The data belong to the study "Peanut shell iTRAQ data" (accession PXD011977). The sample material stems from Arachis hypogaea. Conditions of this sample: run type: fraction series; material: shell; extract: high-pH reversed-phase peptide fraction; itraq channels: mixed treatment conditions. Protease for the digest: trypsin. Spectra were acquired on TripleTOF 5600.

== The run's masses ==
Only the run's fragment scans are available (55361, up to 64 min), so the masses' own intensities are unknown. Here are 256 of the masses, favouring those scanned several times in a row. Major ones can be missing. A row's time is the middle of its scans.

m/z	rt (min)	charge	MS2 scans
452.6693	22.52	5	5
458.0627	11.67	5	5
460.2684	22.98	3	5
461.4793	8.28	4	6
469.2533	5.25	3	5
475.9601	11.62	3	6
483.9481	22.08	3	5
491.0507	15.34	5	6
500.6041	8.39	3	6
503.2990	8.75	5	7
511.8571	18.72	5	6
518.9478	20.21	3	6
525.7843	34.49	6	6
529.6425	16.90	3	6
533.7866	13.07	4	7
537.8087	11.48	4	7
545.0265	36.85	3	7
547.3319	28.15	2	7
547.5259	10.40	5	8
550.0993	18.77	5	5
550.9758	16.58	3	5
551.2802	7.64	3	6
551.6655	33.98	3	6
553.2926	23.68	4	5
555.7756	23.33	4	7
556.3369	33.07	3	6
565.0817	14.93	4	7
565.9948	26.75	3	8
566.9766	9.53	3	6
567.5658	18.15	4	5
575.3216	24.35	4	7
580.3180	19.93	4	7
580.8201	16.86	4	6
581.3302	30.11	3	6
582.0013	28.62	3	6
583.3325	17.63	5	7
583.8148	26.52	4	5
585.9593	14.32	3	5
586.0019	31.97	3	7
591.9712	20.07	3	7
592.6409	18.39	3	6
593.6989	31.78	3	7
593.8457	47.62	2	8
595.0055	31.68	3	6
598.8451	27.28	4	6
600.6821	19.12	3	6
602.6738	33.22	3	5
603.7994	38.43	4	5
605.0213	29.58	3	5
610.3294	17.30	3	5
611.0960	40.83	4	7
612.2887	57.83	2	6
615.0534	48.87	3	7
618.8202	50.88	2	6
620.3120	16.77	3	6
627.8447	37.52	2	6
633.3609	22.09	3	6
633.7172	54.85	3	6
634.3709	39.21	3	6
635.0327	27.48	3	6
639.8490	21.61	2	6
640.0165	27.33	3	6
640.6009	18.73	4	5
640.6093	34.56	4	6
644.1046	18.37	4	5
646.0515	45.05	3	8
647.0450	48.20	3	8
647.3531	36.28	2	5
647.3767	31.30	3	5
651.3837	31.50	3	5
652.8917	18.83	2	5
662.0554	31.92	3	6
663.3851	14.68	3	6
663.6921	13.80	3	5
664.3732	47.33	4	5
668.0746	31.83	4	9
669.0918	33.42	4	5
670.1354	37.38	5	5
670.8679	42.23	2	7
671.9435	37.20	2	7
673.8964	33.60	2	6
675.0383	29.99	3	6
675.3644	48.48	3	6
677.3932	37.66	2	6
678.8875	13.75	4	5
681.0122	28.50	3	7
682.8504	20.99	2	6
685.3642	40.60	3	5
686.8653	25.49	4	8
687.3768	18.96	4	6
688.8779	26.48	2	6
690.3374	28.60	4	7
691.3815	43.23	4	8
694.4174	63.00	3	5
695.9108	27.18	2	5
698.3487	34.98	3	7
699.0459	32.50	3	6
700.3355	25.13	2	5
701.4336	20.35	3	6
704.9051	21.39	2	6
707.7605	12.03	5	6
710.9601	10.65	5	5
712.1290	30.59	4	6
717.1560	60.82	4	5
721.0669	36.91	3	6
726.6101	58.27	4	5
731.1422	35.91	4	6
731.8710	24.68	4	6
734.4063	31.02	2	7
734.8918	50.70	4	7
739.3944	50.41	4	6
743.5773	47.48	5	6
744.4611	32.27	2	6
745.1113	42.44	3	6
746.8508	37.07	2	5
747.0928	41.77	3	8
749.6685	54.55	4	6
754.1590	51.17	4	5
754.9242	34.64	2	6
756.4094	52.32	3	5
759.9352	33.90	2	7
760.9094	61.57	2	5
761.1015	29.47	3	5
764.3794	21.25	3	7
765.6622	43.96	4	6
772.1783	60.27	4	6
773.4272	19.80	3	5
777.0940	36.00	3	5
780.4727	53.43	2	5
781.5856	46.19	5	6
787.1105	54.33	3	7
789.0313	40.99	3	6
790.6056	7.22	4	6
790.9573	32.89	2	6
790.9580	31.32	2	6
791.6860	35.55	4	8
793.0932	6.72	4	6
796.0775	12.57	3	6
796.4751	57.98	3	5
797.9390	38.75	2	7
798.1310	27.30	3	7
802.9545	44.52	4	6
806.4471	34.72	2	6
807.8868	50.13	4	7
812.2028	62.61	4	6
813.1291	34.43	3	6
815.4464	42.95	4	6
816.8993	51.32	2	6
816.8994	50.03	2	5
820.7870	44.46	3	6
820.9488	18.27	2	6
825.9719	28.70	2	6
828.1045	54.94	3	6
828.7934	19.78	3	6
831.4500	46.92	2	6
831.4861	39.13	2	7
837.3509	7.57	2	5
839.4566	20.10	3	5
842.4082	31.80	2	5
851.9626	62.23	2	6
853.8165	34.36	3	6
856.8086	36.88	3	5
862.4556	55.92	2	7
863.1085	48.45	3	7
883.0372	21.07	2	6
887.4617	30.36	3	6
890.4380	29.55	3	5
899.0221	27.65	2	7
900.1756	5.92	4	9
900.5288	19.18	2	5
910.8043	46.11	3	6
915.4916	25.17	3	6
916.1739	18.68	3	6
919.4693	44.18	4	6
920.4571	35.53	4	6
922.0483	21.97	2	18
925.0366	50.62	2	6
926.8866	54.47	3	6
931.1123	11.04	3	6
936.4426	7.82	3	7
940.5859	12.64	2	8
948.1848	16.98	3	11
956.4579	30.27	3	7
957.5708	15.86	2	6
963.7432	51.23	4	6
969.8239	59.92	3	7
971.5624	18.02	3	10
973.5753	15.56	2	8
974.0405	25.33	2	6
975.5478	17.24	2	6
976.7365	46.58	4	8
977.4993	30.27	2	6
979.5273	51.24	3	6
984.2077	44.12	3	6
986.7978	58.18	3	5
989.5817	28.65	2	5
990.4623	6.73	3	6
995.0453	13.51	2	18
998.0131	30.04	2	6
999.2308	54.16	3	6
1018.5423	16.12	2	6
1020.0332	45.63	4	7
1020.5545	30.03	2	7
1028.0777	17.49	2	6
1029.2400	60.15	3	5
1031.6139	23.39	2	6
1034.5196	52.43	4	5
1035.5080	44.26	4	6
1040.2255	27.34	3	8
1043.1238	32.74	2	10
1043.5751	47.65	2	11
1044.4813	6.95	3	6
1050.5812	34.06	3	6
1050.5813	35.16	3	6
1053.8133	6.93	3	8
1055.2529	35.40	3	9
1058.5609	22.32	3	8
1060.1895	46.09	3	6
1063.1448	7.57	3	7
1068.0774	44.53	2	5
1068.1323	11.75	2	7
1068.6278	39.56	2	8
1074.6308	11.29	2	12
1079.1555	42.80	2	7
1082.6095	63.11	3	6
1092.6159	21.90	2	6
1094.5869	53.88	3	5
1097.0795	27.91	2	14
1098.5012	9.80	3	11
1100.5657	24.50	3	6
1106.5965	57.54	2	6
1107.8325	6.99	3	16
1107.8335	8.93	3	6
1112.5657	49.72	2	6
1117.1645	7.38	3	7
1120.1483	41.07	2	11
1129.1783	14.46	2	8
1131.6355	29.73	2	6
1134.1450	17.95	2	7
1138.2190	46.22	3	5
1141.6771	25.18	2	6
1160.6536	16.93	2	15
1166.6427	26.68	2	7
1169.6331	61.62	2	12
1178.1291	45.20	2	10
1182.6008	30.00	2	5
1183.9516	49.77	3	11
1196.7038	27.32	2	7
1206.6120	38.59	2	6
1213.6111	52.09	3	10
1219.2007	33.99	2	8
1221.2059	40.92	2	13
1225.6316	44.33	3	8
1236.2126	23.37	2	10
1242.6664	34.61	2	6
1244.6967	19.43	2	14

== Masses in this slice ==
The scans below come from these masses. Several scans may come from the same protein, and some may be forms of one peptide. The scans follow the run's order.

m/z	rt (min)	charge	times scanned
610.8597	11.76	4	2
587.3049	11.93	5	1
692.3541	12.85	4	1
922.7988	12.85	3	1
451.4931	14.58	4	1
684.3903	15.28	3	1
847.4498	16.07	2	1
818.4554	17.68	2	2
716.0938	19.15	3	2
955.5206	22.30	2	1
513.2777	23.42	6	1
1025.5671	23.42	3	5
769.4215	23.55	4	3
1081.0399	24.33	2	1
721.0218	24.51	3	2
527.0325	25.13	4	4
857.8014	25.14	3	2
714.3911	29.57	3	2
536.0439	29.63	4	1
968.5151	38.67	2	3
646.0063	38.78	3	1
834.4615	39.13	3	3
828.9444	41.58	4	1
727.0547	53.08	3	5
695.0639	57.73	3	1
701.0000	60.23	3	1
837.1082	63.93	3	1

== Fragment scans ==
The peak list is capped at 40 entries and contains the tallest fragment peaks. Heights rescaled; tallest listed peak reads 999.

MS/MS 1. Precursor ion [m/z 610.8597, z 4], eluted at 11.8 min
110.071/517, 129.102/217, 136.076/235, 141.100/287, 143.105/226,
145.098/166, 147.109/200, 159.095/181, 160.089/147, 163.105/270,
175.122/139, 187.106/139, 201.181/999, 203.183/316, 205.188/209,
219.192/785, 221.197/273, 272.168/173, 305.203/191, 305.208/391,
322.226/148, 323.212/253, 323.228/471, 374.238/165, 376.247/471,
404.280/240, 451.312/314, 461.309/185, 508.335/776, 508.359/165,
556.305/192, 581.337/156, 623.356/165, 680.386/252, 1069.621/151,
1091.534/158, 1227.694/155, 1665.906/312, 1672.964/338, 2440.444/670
Interpretation: [+304.2054]-RHIIGEK[+304.2054]DDFIGK[+304.2054] (highly likely)
From: Triosephosphate isomerase (Ahy_B06g082725, A0A444YP41)
Ion assignments: [(110.071, "imm. H"), (451.312, "y1"), (461.309, "b1"), (508.335, "y2"), (581.337, "b2-NH3"), (1672.964, "b9"), (2440.444, "precursor")]

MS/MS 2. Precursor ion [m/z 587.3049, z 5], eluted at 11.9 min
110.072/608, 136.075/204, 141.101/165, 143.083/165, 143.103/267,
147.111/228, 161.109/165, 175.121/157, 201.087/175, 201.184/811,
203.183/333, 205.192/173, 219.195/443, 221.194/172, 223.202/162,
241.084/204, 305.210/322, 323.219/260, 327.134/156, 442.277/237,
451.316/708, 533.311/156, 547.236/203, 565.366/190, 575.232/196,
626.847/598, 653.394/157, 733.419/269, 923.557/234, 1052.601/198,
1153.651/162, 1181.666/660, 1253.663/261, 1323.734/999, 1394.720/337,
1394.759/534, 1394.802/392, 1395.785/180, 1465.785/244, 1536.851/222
Interpretation: [+304.2054]-K[+304.2054]GEEEAAAAAAAEGGTEESNK[+304.2054] (highly likely)
From: HMA domain-containing protein (Ahy_A03g012490, A0A445DTR0)
Ion assignments: [(305.210, "intact tag"), (451.316, "y1"), (565.366, "y2"), (626.847, "b6++"), (733.419, "b9++"), (1052.601, "b4"), (1181.666, "b5"), (1323.734, "b7"), (1394.759, "b8"), (1465.785, "b9"), (1536.851, "b10")]

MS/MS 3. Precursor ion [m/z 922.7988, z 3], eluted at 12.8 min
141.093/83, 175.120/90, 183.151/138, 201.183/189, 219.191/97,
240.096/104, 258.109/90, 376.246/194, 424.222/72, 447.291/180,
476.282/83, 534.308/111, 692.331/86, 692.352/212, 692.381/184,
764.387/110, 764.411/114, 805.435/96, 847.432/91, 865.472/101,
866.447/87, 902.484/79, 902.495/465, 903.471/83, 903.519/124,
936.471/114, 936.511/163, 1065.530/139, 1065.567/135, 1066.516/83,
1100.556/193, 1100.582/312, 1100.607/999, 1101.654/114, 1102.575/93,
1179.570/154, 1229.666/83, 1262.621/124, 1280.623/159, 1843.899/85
Interpretation: [+304.2054]-AASTETAENTEQEPTPISETVTR (almost certain)
From: Proton pump-interactor (Ahy_B10g106421, A0A444XAT7)
Ion assignments: [(175.120, "y1"), (240.096, "EQ-H2O internal"), (258.109, "EQ internal"), (376.246, "b1"), (447.291, "b2"), (476.282, "y4"), (534.308, "b3"), (692.352, "y6"), (764.411, "b5"), (805.435, "y7"), (847.432, "b6-H2O"), (865.472, "b6"), (902.495, "y8"), (936.511, "b7"), (1065.530, "b8"), (1066.516, "y19++"), (1100.607, "y10"), (1179.570, "b9"), (1262.621, "b10-H2O"), (1280.623, "b10")]

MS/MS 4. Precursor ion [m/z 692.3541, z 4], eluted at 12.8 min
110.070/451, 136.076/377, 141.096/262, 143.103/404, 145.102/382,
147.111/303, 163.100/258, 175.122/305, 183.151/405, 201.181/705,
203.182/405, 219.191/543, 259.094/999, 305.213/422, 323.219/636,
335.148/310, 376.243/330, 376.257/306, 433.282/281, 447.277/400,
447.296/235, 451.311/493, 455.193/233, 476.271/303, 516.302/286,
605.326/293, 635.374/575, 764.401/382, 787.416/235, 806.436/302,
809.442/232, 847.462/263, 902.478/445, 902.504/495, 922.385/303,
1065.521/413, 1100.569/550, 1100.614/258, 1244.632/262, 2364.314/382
Same neutral mass as scan 3, in a different charge state and at about the same time. Recurring here: scan 3's b1, b2, b5, b8, y1, y8 and y10.
Interpretation: [+304.2054]-AASTETAENTEQEPTPISETVTR (highly likely)
From: Proton pump-interactor (Ahy_B10g106421, A0A444XAT7)
Ion assignments: [(175.122, "y1"), (305.213, "intact tag"), (376.243, "b1"), (447.296, "b2"), (516.302, "b3-H2O"), (605.326, "y5"), (635.374, "b4"), (764.401, "b5"), (787.416, "y7-H2O"), (847.462, "b6-H2O"), (902.504, "y8"), (1065.521, "b8"), (1100.614, "y10")]

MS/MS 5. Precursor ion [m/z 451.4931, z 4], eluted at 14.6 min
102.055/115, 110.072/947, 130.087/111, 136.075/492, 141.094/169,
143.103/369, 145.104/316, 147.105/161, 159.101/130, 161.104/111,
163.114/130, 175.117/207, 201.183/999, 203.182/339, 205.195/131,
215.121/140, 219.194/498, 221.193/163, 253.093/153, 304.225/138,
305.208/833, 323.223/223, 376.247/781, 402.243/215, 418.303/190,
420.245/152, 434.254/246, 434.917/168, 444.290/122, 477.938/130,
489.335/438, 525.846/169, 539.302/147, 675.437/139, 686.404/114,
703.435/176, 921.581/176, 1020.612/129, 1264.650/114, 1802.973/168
Interpretation: [+304.2054]-RLELFGEDHNIR (more likely than not)
From: Methyltransferase-like protein (Ahy_A09g042506, A0A445BGA2), if the peptide is right
Ion assignments: [(102.055, "imm. E"), (110.072, "imm. H"), (175.117, "y1"), (305.208, "intact tag"), (402.243, "y3"), (539.302, "y4"), (675.437, "a3"), (686.404, "b3-NH3"), (703.435, "b3"), (1020.612, "b6"), (1802.973, "precursor")]

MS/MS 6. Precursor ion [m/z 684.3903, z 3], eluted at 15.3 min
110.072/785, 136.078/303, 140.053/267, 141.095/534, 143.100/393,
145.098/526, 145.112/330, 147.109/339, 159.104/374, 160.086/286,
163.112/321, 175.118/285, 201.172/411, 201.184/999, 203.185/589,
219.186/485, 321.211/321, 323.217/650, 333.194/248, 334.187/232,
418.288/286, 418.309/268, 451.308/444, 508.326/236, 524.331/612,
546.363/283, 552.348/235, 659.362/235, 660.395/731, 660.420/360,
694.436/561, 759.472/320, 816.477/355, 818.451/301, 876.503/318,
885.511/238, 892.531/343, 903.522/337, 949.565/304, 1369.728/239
Interpretation: no confident match

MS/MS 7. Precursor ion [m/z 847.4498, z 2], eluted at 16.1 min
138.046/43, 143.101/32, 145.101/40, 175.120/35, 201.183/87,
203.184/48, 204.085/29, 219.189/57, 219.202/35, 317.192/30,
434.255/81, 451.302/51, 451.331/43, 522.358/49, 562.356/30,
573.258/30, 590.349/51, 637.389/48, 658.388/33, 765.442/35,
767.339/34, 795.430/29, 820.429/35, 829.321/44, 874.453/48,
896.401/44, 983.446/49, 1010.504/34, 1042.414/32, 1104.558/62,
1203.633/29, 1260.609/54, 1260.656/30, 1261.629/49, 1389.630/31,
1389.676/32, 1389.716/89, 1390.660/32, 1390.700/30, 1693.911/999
Interpretation: [+304.2054]-EGVTESEVIEAAR (almost certain)
From: ABC transporter B family member (Ahy_A10g047691, A0A445B394)
Ion assignments: [(175.120, "y1"), (317.192, "y3"), (434.255, "b1"), (562.356, "a3"), (590.349, "b3"), (658.388, "y6"), (820.429, "b5"), (874.453, "y8"), (1104.558, "y10"), (1203.633, "y11"), (1260.656, "y12")]

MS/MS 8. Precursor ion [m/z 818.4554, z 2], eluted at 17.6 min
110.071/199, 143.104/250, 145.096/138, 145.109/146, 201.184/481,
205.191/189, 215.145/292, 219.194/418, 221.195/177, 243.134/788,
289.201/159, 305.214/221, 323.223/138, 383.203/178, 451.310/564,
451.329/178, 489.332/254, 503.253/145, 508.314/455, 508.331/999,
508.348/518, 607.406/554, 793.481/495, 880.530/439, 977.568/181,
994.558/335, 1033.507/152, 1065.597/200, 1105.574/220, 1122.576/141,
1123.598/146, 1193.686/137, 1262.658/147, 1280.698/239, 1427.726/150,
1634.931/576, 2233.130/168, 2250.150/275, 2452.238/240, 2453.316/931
Interpretation: IEISAQNSWVGK[+304.2054] (almost certain)
From: Triosephosphate isomerase (Ahy_B06g082725, A0A444YP41)
Ion assignments: [(243.134, "b2"), (305.214, "intact tag"), (451.310, "y1"), (508.348, "y2"), (607.406, "y3"), (793.481, "y4"), (880.530, "y5"), (994.558, "y6"), (1105.574, "y7-NH3"), (1262.658, "y9-H2O"), (1280.698, "y9")]

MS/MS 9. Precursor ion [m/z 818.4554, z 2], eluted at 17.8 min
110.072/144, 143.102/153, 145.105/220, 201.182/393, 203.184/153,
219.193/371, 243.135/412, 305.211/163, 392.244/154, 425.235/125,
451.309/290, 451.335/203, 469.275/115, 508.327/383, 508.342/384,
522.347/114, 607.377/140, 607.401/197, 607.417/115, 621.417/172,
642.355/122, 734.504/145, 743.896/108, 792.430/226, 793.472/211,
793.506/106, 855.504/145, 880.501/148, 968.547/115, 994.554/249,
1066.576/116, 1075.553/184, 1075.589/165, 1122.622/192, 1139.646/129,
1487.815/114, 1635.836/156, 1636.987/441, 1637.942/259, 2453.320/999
The same precursor as scan 8 and at about the same time. The peaks in common include that scan's b2, y2, y3, y4 and y6.
Interpretation: IEISAQNSWVGK[+304.2054] (almost certain)
From: Triosephosphate isomerase (Ahy_B06g082725, A0A444YP41)
Ion assignments: [(243.135, "b2"), (305.211, "intact tag"), (425.235, "b4-H2O"), (508.342, "y2"), (607.401, "y3"), (642.355, "b6"), (793.472, "y4"), (994.554, "y6"), (1122.622, "y7")]

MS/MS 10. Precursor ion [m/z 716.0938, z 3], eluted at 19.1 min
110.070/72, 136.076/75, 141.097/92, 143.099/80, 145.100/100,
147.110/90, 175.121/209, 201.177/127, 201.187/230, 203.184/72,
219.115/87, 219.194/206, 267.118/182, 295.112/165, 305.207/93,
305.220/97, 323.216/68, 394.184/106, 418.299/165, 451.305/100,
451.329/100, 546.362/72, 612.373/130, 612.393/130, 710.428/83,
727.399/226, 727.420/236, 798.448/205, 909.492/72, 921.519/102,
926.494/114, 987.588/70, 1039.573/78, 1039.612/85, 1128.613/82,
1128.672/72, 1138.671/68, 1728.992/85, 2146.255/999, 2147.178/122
Interpretation: [+304.2054]-IQQELAK[+304.2054]PNVLER (highly likely)
From: Glutathione synthetase (Ahy_B06g081108, A0A444YK58)
Ion assignments: [(175.121, "y1"), (418.299, "b1"), (546.362, "b2"), (710.428, "precursor-NH3+++"), (727.420, "y6"), (987.588, "b6"), (1728.992, "y12")]

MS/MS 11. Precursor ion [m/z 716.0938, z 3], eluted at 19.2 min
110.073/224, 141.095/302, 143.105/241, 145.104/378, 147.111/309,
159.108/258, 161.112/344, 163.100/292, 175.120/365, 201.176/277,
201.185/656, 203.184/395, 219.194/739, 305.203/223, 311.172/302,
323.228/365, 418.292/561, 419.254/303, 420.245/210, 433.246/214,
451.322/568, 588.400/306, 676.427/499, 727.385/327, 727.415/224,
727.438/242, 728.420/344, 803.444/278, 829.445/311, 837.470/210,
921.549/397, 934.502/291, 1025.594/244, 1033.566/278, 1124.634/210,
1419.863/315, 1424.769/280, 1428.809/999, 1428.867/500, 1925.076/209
Same precursor as scan 10 and at about the same time. Recurring here: that scan's b1, y1 and y6.
Interpretation: [+304.2054]-IQQELAK[+304.2054]PNVLER (highly likely)
From: Glutathione synthetase (Ahy_B06g081108, A0A444YK58)
Ion assignments: [(175.120, "y1"), (418.292, "b1"), (727.415, "y6"), (728.420, "y10-NH3++"), (803.444, "b4"), (1419.863, "b7")]

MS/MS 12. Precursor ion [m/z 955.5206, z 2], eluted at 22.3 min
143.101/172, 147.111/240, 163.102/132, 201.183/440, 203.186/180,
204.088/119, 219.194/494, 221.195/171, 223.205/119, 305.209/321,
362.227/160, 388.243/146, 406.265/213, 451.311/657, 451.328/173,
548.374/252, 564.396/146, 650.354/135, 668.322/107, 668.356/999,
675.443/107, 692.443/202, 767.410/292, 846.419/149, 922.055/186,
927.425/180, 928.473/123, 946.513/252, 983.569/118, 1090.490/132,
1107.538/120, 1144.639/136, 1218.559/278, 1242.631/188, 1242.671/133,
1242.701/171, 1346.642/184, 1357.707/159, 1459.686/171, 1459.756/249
Interpretation: [+304.2054]-TFDVC[+57.0215]YQQLK[+304.2054] (almost certain)
From: Triosephosphate isomerase (Ahy_B06g082725, A0A444YP41)
Ion assignments: [(305.209, "intact tag"), (406.265, "b1"), (451.311, "y1"), (564.396, "y2"), (650.354, "b3-H2O"), (668.356, "b3"), (675.443, "y3-NH3"), (692.443, "y3"), (767.410, "b4"), (946.513, "precursor-H2O++"), (983.569, "y5"), (1090.490, "b6"), (1218.559, "b7"), (1242.671, "y7"), (1346.642, "b8"), (1357.707, "y8"), (1459.686, "b9")]

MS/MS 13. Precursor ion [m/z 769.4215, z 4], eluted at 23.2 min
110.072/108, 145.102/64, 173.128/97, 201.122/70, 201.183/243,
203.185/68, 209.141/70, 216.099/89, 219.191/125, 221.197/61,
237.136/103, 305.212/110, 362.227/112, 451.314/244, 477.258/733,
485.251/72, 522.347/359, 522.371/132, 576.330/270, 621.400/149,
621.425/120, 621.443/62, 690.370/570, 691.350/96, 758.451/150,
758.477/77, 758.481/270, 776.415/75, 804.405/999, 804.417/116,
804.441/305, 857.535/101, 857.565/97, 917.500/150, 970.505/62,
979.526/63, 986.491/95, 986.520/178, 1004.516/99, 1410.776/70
Interpretation: [+304.2054]-GDVNNISIGSGTNIQDNTLVHVAK[+304.2054] (almost certain)
From: Uncharacterized protein (Ahy_Scaffold1g106726, A0A444WRN4)
Ion assignments: [(110.072, "imm. H"), (173.128, "IS-CO internal"), (201.122, "IS internal"), (209.141, "VH-CO internal"), (216.099, "TN internal"), (237.136, "VH internal"), (305.212, "intact tag"), (362.227, "b1"), (451.314, "y1"), (477.258, "b2"), (522.347, "y2"), (576.330, "b3"), (621.425, "y3"), (690.370, "b4"), (758.481, "y4"), (776.415, "a5"), (804.417, "b5"), (857.565, "y5"), (917.500, "b6"), (979.526, "y16++"), (986.520, "b7-H2O"), (1004.516, "b7"), (1410.776, "y10-H2O")]

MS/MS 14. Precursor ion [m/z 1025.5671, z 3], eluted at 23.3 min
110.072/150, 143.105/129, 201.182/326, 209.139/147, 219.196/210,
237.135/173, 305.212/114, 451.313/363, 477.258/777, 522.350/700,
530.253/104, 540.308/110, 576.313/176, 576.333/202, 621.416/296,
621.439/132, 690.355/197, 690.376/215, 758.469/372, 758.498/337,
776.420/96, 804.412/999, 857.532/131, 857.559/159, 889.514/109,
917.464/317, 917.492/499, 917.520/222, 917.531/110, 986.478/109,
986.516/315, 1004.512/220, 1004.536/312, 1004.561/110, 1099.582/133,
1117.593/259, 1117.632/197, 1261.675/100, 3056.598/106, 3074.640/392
The same neutral mass as scan 13, at another charge and at about the same time. The peaks in common include scan 13's b5, b6, b7, y1, y2, y3, y4 and y5.
Interpretation: [+304.2054]-GDVNNISIGSGTNIQDNTLVHVAK[+304.2054] (almost certain)
From: Uncharacterized protein (Ahy_Scaffold1g106726, A0A444WRN4)
Ion assignments: [(110.072, "imm. H"), (209.139, "VH-CO internal"), (237.135, "VH internal"), (305.212, "intact tag"), (451.313, "y1"), (477.258, "b2"), (522.350, "y2"), (576.333, "b3"), (621.416, "y3"), (690.376, "b4"), (758.469, "y4"), (776.420, "a5"), (804.412, "b5"), (857.559, "y5"), (917.492, "b6"), (986.516, "b7-H2O"), (1004.536, "b7"), (1117.632, "b8"), (1261.675, "b10"), (3074.640, "precursor")]

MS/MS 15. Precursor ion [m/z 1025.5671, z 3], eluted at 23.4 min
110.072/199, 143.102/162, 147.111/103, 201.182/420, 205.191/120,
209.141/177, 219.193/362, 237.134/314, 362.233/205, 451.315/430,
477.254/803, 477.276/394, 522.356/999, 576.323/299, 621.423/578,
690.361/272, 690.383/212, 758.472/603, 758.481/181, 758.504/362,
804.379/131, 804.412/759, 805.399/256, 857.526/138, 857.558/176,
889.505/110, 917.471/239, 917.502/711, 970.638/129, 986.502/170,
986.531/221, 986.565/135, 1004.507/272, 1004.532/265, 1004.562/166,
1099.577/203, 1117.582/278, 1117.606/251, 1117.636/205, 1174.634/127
Same precursor as scan 14 and at about the same time. Shared peaks include that scan's b5, b6, b7, y1, y2, y3, y4 and y5.
Interpretation: [+304.2054]-GDVNNISIGSGTNIQDNTLVHVAK[+304.2054] (almost certain)
From: Uncharacterized protein (Ahy_Scaffold1g106726, A0A444WRN4)
Ion assignments: [(110.072, "imm. H"), (209.141, "VH-CO internal"), (237.134, "VH internal"), (362.233, "b1"), (451.315, "y1"), (477.254, "b2"), (522.356, "y2"), (576.323, "b3"), (621.423, "y3"), (690.383, "b4"), (758.481, "y4"), (804.412, "b5"), (857.558, "y5"), (889.505, "a6"), (917.502, "b6"), (970.638, "y6"), (986.531, "b7-H2O"), (1004.532, "b7"), (1117.606, "b8"), (1174.634, "b9")]

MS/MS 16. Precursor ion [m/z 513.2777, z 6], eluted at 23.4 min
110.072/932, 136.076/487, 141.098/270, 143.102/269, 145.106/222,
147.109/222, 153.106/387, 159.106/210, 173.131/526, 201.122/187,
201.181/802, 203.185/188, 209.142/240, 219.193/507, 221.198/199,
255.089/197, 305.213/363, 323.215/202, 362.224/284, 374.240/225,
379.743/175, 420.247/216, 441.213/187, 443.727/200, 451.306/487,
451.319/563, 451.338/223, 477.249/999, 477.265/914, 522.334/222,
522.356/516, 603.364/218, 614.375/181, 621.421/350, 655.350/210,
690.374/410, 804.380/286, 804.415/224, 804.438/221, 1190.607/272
The same neutral mass as scan 13, in a different charge state and at about the same time. Recurring here: scan 13's b2, b4, b5, y1, y2 and y3.
Interpretation: [+304.2054]-GDVNNISIGSGTNIQDNTLVHVAK[+304.2054] (highly likely)
From: Uncharacterized protein (Ahy_Scaffold1g106726, A0A444WRN4)
Ion assignments: [(110.072, "imm. H"), (305.213, "intact tag"), (379.743, "y4++"), (451.319, "y1"), (477.265, "b2"), (522.356, "y2"), (621.421, "y3"), (690.374, "b4"), (804.415, "b5")]

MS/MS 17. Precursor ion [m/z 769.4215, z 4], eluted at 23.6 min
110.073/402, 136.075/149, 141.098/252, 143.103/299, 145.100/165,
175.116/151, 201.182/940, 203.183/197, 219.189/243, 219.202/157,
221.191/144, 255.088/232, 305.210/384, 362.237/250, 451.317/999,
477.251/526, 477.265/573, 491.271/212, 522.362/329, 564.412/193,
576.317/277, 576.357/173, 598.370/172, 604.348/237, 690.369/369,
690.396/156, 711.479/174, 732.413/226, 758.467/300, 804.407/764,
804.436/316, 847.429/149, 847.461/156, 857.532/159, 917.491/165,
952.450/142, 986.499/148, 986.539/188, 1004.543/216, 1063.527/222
The same precursor as scan 13 and at about the same time. Shared peaks include that scan's b1, b2, b4, b5, b6 and y1.
Interpretation: [+304.2054]-GDVNNISIGSGTNIQDNTLVHVAK[+304.2054] (highly likely)
From: Uncharacterized protein (Ahy_Scaffold1g106726, A0A444WRN4)
Ion assignments: [(110.073, "imm. H"), (362.237, "b1"), (451.317, "y1"), (477.265, "b2"), (522.362, "y2"), (690.369, "b4"), (804.407, "b5"), (917.491, "b6"), (986.539, "b7-H2O"), (1004.543, "b7")]

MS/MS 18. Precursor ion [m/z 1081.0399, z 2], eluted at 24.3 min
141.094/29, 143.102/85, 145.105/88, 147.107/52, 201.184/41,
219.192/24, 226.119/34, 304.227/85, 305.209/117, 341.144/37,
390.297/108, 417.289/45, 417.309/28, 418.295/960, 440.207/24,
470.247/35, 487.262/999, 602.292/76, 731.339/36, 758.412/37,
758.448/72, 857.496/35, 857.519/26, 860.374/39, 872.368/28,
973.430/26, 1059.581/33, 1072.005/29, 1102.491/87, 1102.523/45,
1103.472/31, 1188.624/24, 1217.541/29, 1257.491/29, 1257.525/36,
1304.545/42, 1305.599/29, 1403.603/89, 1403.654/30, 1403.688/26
Interpretation: [+304.2054]-LPQDVSDEIEEDPTGGR (almost certain)
From: Splicing factor 3B subunit (Ahy_A09g041801, A0A445BDU9)
Ion assignments: [(226.119, "PQ internal"), (390.297, "a1"), (418.295, "b1"), (487.262, "y5"), (602.292, "y6"), (731.339, "y7"), (758.448, "b4"), (857.496, "b5"), (860.374, "y8"), (1059.581, "b7"), (1102.491, "y10"), (1188.624, "b8"), (1217.541, "y11"), (1304.545, "y12"), (1403.654, "y13")]

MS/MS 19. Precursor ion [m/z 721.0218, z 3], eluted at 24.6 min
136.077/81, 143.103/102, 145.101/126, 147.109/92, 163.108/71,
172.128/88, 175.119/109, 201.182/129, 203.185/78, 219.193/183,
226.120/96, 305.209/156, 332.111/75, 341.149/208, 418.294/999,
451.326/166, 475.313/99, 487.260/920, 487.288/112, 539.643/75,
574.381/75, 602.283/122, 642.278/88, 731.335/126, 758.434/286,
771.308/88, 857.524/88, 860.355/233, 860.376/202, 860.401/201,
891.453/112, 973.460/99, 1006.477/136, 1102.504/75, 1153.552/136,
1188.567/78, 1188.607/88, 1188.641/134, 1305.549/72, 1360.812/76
Same neutral mass as scan 18, at another charge and at about the same time. Recurring here: scan 18's b1, b4, b8, y5, y6, y7, y8 and y10.
Interpretation: [+304.2054]-LPQDVSDEIEEDPTGGR (almost certain)
From: Splicing factor 3B subunit (Ahy_A09g041801, A0A445BDU9)
Ion assignments: [(175.119, "y1"), (226.120, "PQ internal"), (332.111, "SDE internal"), (341.149, "PQD internal"), (418.294, "b1"), (487.260, "y5"), (602.283, "y6"), (642.278, "PQDVSD internal"), (731.335, "y7"), (758.434, "b4"), (860.376, "y8"), (973.460, "y9"), (1102.504, "y10"), (1188.607, "b8")]

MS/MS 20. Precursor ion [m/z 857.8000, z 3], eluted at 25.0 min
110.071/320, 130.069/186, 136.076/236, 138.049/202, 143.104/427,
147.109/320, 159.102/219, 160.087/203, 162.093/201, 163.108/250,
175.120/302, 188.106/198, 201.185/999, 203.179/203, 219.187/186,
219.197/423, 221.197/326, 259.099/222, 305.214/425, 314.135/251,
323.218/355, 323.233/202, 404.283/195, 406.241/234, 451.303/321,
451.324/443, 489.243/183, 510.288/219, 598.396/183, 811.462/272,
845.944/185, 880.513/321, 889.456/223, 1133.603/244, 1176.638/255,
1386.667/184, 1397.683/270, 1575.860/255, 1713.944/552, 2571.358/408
Interpretation: [+304.2054]-GSITDRIEISAQN[+0.9840]SWVGK[+304.2054] via the M+1 peak (less likely)
From: Triosephosphate isomerase (Ahy_B06g082725, A0A444YP41), if the peptide is right
Ion assignments: [(451.324, "y1"), (845.944, "b13++"), (880.513, "y5"), (889.456, "b14++"), (1176.638, "b8"), (1575.860, "b12")]

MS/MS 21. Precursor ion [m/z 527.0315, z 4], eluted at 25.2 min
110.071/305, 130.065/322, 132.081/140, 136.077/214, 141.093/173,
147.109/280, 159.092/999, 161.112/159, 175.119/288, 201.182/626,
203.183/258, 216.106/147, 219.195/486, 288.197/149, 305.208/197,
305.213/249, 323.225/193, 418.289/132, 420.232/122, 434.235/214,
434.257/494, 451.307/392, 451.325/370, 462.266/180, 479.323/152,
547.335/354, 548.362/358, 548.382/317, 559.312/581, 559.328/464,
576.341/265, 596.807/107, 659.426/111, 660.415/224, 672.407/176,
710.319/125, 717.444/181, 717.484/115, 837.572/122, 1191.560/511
Interpretation: [+304.2054]-RN[+0.9840]GQWEDLQIPSSIR via the M+1 peak (about even)
From: Diacylglycerol kinase (Ahy_A08g039720, A0A445BX33), if the peptide is right
Ion assignments: [(159.092, "imm. W"), (175.119, "y1"), (305.213, "intact tag"), (462.266, "y4"), (559.312, "b2-NH3"), (559.328, "y5"), (576.341, "b2"), (672.407, "y6"), (1191.560, "b7")]

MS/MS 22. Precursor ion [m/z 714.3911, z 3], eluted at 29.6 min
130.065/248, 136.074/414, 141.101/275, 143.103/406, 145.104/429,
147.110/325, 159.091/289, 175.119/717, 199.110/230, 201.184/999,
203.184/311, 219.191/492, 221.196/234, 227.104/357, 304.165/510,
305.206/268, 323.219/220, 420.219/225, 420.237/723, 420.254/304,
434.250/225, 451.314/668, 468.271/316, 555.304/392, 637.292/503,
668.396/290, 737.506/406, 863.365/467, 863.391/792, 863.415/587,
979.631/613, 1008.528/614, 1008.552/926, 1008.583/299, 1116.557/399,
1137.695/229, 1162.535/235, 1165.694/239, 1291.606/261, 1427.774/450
Interpretation: [+304.2054]-K[+304.2054]LEWLPEGFEER (almost certain)
From: Glycosyltransferase (Ahy_A03g014487, A0A445DY27)
Ion assignments: [(159.091, "imm. W"), (175.119, "y1"), (304.165, "y2"), (637.292, "y5"), (737.506, "b1"), (863.391, "y7"), (979.631, "b3"), (1162.535, "y9"), (1291.606, "y10")]

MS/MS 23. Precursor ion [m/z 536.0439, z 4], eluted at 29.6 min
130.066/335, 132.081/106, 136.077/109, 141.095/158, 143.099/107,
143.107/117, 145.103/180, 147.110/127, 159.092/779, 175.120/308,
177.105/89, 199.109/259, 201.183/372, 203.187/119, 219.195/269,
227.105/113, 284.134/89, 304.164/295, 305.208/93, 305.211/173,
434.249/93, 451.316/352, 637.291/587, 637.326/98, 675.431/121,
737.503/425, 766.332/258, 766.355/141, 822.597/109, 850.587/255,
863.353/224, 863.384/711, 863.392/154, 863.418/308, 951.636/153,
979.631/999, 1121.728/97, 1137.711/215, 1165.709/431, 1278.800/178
The same neutral mass as scan 22, in a different charge state and at about the same time. Recurring here: scan 22's b1, b3, y1, y2, y5 and y7.
Interpretation: [+304.2054]-K[+304.2054]LEWLPEGFEER (almost certain)
From: Glycosyltransferase (Ahy_A03g014487, A0A445DY27)
Ion assignments: [(159.092, "imm. W"), (175.120, "y1"), (304.164, "y2"), (305.211, "intact tag"), (637.291, "y5"), (737.503, "b1"), (766.332, "y6"), (822.597, "a2"), (850.587, "b2"), (863.392, "y7"), (951.636, "a3"), (979.631, "b3"), (1137.711, "a4"), (1165.709, "b4"), (1278.800, "b5")]

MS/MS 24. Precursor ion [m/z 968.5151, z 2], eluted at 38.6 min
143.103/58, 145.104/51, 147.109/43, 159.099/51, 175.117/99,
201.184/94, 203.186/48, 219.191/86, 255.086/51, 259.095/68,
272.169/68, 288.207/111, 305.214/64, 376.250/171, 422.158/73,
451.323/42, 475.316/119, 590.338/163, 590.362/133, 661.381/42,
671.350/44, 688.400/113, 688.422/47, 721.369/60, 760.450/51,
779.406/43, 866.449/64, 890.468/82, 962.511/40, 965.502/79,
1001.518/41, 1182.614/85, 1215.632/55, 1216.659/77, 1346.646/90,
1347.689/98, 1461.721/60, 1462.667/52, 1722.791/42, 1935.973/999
Interpretation: [+304.2054]-AVDMPLDSDVFAVPR (almost certain)
From: Purple acid phosphatase (Ahy_B03g067423, A0A445A6R4)
Ion assignments: [(175.117, "y1"), (272.169, "y2"), (305.214, "intact tag"), (376.250, "b1"), (475.316, "b2"), (590.338, "b3"), (688.422, "y6"), (890.468, "y8"), (1215.632, "y11"), (1347.689, "b10"), (1461.721, "y13")]

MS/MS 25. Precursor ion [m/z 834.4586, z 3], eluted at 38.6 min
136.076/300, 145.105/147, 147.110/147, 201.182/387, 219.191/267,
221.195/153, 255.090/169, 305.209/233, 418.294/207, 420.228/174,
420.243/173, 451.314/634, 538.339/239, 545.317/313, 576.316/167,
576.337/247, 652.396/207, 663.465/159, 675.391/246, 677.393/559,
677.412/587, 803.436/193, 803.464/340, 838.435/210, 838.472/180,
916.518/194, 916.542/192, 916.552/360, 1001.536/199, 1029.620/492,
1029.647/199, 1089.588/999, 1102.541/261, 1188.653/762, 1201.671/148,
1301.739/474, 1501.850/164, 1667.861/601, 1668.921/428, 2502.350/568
Interpretation: [+304.2054]-N[+0.9840]GVVQLIYNNQFQPEK[+304.2054] via the M+1 peak (about even); or [+304.2054]-N[+0.9840]GVVQLIYNN[+0.9840]QFQPEK[+304.2054] (less likely); or [+304.2054]-N[+0.9840]GVVQLIYN[+0.9840]NQFQPEK[+304.2054] (less likely)
From: Peroxiredoxin Q, chloroplastic (Ahy_B03g065230, A0A445A145)
Ion assignments (top candidate): [(136.076, "imm. Y"), (420.243, "b1"), (451.314, "y1"), (576.337, "b3"), (675.391, "b4"), (677.412, "y3"), (803.464, "b5"), (916.542, "b6"), (1029.620, "b7")]

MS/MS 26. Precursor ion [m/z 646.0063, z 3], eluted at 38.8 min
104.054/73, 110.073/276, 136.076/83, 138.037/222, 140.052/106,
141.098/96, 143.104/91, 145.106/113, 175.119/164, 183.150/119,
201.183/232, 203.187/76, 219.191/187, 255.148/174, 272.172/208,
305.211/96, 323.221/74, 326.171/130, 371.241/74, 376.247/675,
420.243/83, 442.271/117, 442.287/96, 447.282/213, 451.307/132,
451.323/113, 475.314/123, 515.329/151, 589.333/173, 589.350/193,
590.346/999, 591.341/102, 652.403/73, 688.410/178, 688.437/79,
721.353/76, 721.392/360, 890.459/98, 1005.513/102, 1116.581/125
The same neutral mass as scan 24, at another charge and at about the same time. The peaks in common include scan 24's b1, b2, b3, y1, y2, y6 and y8.
Interpretation: [+304.2054]-AVDMPLDSDVFAVPR (almost certain)
From: Purple acid phosphatase (Ahy_B03g067423, A0A445A6R4)
Ion assignments: [(104.054, "imm. M"), (175.119, "y1"), (255.148, "y2-NH3"), (272.172, "y2"), (305.211, "intact tag"), (326.171, "PLD internal"), (371.241, "y3"), (376.247, "b1"), (442.271, "y4"), (475.314, "b2"), (589.350, "y5"), (590.346, "b3"), (688.410, "y6"), (721.392, "b4"), (890.459, "y8"), (1005.513, "y9")]

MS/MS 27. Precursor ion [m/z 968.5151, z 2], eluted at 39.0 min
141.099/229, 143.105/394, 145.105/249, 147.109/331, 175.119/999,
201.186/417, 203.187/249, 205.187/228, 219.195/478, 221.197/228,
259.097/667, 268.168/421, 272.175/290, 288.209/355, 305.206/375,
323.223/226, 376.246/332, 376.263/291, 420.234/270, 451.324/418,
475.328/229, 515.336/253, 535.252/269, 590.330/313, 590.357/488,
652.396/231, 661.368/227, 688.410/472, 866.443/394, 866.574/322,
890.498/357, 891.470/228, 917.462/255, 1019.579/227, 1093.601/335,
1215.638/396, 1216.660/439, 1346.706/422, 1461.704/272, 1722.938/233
Same precursor as scan 24 and at about the same time. Shared peaks include scan 24's b1, y1, y2, y6, y11 and y13.
Interpretation: [+304.2054]-AVDMPLDSDVFAVPR (highly likely)
From: Purple acid phosphatase (Ahy_B03g067423, A0A445A6R4)
Ion assignments: [(175.119, "y1"), (272.175, "y2"), (376.246, "b1"), (688.410, "y6"), (1215.638, "y11"), (1461.704, "y13")]

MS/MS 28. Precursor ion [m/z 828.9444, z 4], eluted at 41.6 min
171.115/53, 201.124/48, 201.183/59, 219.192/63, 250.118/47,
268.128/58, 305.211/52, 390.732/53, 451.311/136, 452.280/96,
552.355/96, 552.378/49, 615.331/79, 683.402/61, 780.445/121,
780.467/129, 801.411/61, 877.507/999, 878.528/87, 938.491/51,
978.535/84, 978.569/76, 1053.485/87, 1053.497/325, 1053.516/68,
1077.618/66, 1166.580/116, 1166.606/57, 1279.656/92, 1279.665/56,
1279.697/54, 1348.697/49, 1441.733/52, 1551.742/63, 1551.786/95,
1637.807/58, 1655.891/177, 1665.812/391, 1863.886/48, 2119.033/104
Interpretation: [+304.2054]-FYWHDILSGQNPTSVSVVTPPMTK[+304.2054] (almost certain)
From: Dirigent protein (Ahy_B02g061375, A0A445AKX5)
Ion assignments: [(201.124, "LS internal"), (305.211, "intact tag"), (390.732, "y4++"), (451.311, "y1"), (452.280, "b1"), (552.355, "y2"), (683.402, "y3"), (780.467, "y4"), (801.411, "b3"), (877.507, "y5"), (938.491, "b4"), (978.569, "y6"), (1053.516, "b5"), (1077.618, "y7"), (1166.606, "b6"), (1279.665, "b7"), (1348.697, "b8-H2O"), (1551.786, "b10"), (1665.812, "b11"), (2119.033, "b16-H2O")]

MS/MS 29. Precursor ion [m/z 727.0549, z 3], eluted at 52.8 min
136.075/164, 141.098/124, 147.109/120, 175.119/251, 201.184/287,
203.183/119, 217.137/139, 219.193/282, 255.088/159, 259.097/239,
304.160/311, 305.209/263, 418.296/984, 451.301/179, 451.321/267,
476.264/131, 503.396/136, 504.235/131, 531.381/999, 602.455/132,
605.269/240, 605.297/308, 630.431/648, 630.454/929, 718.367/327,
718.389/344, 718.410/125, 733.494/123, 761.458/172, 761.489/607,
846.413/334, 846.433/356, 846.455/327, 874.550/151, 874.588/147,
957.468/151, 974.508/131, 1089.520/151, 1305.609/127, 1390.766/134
Interpretation: [+304.2054]-LLVMIESDQGALTAEER (almost certain)
From: Splicing factor 3B subunit (Ahy_A09g041801, A0A445BDU9)
Ion assignments: [(175.119, "y1"), (304.160, "y2"), (418.296, "b1"), (503.396, "a2"), (504.235, "y4"), (531.381, "b2"), (602.455, "a3"), (605.297, "y5"), (630.454, "b3"), (718.367, "y6"), (733.494, "a4"), (761.489, "b4"), (846.433, "y8"), (874.588, "b5"), (957.468, "y9-NH3"), (974.508, "y9"), (1089.520, "y10"), (1305.609, "y12"), (1390.766, "b10")]

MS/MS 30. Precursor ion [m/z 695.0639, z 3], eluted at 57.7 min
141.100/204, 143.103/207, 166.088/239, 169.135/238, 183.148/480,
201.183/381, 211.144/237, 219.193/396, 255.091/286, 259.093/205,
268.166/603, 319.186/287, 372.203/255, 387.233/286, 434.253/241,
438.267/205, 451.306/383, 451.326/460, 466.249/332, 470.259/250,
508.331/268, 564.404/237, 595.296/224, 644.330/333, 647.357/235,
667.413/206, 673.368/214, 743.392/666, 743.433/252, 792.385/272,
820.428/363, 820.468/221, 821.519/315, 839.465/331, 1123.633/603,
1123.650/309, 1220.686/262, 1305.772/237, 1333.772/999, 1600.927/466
Interpretation: [+304.2054]-DSHVPVLAPLPIGFAVF (almost certain)
From: Beta-galactosidase (Ahy_A09g041488, A0A445BCW3)
Ion assignments: [(166.088, "y1"), (268.166, "PIG internal"), (372.203, "b4++"), (470.259, "b6++"), (644.330, "b3"), (743.392, "b4"), (1123.633, "b8"), (1220.686, "b9"), (1305.772, "a10"), (1333.772, "b10"), (1600.927, "b13")]

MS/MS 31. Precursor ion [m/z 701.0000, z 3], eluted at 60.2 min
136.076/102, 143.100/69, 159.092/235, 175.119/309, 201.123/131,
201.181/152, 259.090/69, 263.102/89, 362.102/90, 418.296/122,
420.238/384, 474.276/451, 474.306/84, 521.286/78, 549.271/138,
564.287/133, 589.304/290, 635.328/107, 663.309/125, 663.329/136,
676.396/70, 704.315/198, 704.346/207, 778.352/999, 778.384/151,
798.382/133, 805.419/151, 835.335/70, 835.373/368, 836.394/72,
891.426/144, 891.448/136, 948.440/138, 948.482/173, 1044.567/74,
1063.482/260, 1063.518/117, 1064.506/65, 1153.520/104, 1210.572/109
Interpretation: [+304.2054]-DENDLFDIMDDWLR (almost certain)
From: Photosystem II D2 protein (DS421_19g655850, A0A6B9V8M8)
Ion assignments: [(159.092, "imm. W"), (175.119, "y1"), (263.102, "FD internal"), (362.102, "MDD internal"), (420.238, "b1"), (474.276, "y3"), (521.286, "a2"), (589.304, "y4"), (635.328, "a3"), (663.329, "b3"), (704.346, "y5"), (778.352, "b4"), (835.373, "y6"), (891.426, "b5"), (1063.482, "y8"), (1153.520, "b7"), (1210.572, "y9")]

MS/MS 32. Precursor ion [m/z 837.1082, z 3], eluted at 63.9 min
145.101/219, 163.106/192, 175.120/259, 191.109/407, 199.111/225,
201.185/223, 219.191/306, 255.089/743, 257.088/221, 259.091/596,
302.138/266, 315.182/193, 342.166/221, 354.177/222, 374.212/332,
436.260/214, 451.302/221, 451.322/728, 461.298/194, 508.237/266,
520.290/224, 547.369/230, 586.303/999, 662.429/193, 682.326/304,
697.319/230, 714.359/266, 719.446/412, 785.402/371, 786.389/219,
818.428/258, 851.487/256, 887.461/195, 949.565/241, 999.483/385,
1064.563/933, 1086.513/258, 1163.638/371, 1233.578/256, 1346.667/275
Interpretation: [+304.2054]-MLIGMVDVIFSDVAQPDQAR (almost certain)
From: Mediator of RNA polymerase II transcription subunit 36a (Ahy_A05g021934, A0A445CYZ8)
Ion assignments: [(175.120, "y1"), (302.138, "SDV internal"), (374.212, "y3"), (436.260, "b1"), (586.303, "y5"), (662.429, "b3"), (697.319, "y6-NH3"), (714.359, "y6"), (719.446, "b4"), (785.402, "y7"), (949.565, "b6"), (999.483, "y9"), (1064.563, "b7"), (1086.513, "y10"), (1163.638, "b8"), (1233.578, "y11"), (1346.667, "y12")]

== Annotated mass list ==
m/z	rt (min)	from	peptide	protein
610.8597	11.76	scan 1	[+304.2054]-RHIIGEK[+304.2054]DDFIGK[+304.2054]	Triosephosphate isomerase (A0A444YP41)
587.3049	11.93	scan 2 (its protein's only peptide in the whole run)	[+304.2054]-K[+304.2054]GEEEAAAAAAAEGGTEESNK[+304.2054]	HMA domain-containing protein (A0A445DTR0) (rests on one peptide)
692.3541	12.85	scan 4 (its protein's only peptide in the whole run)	[+304.2054]-AASTETAENTEQEPTPISETVTR	Proton pump-interactor (A0A444XAT7) (rests on one peptide)
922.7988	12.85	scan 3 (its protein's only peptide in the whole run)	[+304.2054]-AASTETAENTEQEPTPISETVTR	Proton pump-interactor (A0A444XAT7) (rests on one peptide)
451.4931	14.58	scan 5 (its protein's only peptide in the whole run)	[+304.2054]-RLELFGEDHNIR (uncertain)	Methyltransferase-like protein (A0A445BGA2), if the peptide is right (rests on one peptide)
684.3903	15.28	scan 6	unassigned	-
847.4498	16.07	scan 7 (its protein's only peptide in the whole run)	[+304.2054]-EGVTESEVIEAAR	ABC transporter B family member (A0A445B394) (rests on one peptide)
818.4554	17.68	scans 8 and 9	IEISAQNSWVGK[+304.2054]	Triosephosphate isomerase (A0A444YP41)
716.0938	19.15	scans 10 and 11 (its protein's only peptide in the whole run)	[+304.2054]-IQQELAK[+304.2054]PNVLER	Glutathione synthetase (A0A444YK58) (rests on one peptide)
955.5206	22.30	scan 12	[+304.2054]-TFDVC[+57.0215]YQQLK[+304.2054]	Triosephosphate isomerase (A0A444YP41)
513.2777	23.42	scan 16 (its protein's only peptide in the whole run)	[+304.2054]-GDVNNISIGSGTNIQDNTLVHVAK[+304.2054]	Uncharacterized protein (A0A444WRN4) (rests on one peptide)
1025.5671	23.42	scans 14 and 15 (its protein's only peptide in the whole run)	[+304.2054]-GDVNNISIGSGTNIQDNTLVHVAK[+304.2054]	Uncharacterized protein (A0A444WRN4) (rests on one peptide)
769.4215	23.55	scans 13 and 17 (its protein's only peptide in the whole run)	[+304.2054]-GDVNNISIGSGTNIQDNTLVHVAK[+304.2054]	Uncharacterized protein (A0A444WRN4) (rests on one peptide)
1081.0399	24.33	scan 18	[+304.2054]-LPQDVSDEIEEDPTGGR	Splicing factor 3B subunit (A0A445BDU9)
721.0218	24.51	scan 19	[+304.2054]-LPQDVSDEIEEDPTGGR	Splicing factor 3B subunit (A0A445BDU9)
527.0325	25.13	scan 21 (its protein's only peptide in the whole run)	[+304.2054]-RN[+0.9840]GQWEDLQIPSSIR via the M+1 peak (uncertain)	Diacylglycerol kinase (A0A445BX33), if the peptide is right (rests on one peptide)
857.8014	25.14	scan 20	[+304.2054]-GSITDRIEISAQN[+0.9840]SWVGK[+304.2054] via the M+1 peak (only a guess)	Triosephosphate isomerase (A0A444YP41), if the peptide is right
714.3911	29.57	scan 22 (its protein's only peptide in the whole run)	[+304.2054]-K[+304.2054]LEWLPEGFEER	Glycosyltransferase (A0A445DY27) (rests on one peptide)
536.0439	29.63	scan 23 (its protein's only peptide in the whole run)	[+304.2054]-K[+304.2054]LEWLPEGFEER	Glycosyltransferase (A0A445DY27) (rests on one peptide)
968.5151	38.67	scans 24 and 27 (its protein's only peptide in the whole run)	[+304.2054]-AVDMPLDSDVFAVPR	Purple acid phosphatase (A0A445A6R4) (rests on one peptide)
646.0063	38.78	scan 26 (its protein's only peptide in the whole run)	[+304.2054]-AVDMPLDSDVFAVPR	Purple acid phosphatase (A0A445A6R4) (rests on one peptide)
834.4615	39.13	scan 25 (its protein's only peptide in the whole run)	[+304.2054]-N[+0.9840]GVVQLIYNNQFQPEK[+304.2054] via the M+1 peak (modification uncertain)	Peroxiredoxin Q, chloroplastic (A0A445A145) (rests on one peptide)
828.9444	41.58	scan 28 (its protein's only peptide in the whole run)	[+304.2054]-FYWHDILSGQNPTSVSVVTPPMTK[+304.2054]	Dirigent protein (A0A445AKX5) (rests on one peptide)
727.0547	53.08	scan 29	[+304.2054]-LLVMIESDQGALTAEER	Splicing factor 3B subunit (A0A445BDU9)
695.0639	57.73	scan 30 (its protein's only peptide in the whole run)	[+304.2054]-DSHVPVLAPLPIGFAVF	Beta-galactosidase (A0A445BCW3) (rests on one peptide)
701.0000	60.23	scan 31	[+304.2054]-DENDLFDIMDDWLR	Photosystem II D2 protein (A0A6B9V8M8)
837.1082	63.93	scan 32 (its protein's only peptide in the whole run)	[+304.2054]-MLIGMVDVIFSDVAQPDQAR	Mediator of RNA polymerase II transcription subunit 36a (A0A445CYZ8) (rests on one peptide)

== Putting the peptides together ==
- Scans 1, 8, 9 and 12: 3 peptides of Triosephosphate isomerase (Ahy_B06g082725, A0A444YP41). These scans cover residues 121-132, 161-173 and 201-210 of its 336 residues. Scan 20 may belong here too.
- Scans 18, 19 and 29: 2 peptides of Splicing factor 3B subunit (Ahy_A09g041801, A0A445BDU9). These scans cover residues 791-807 and 1056-1072 of its 1214 residues.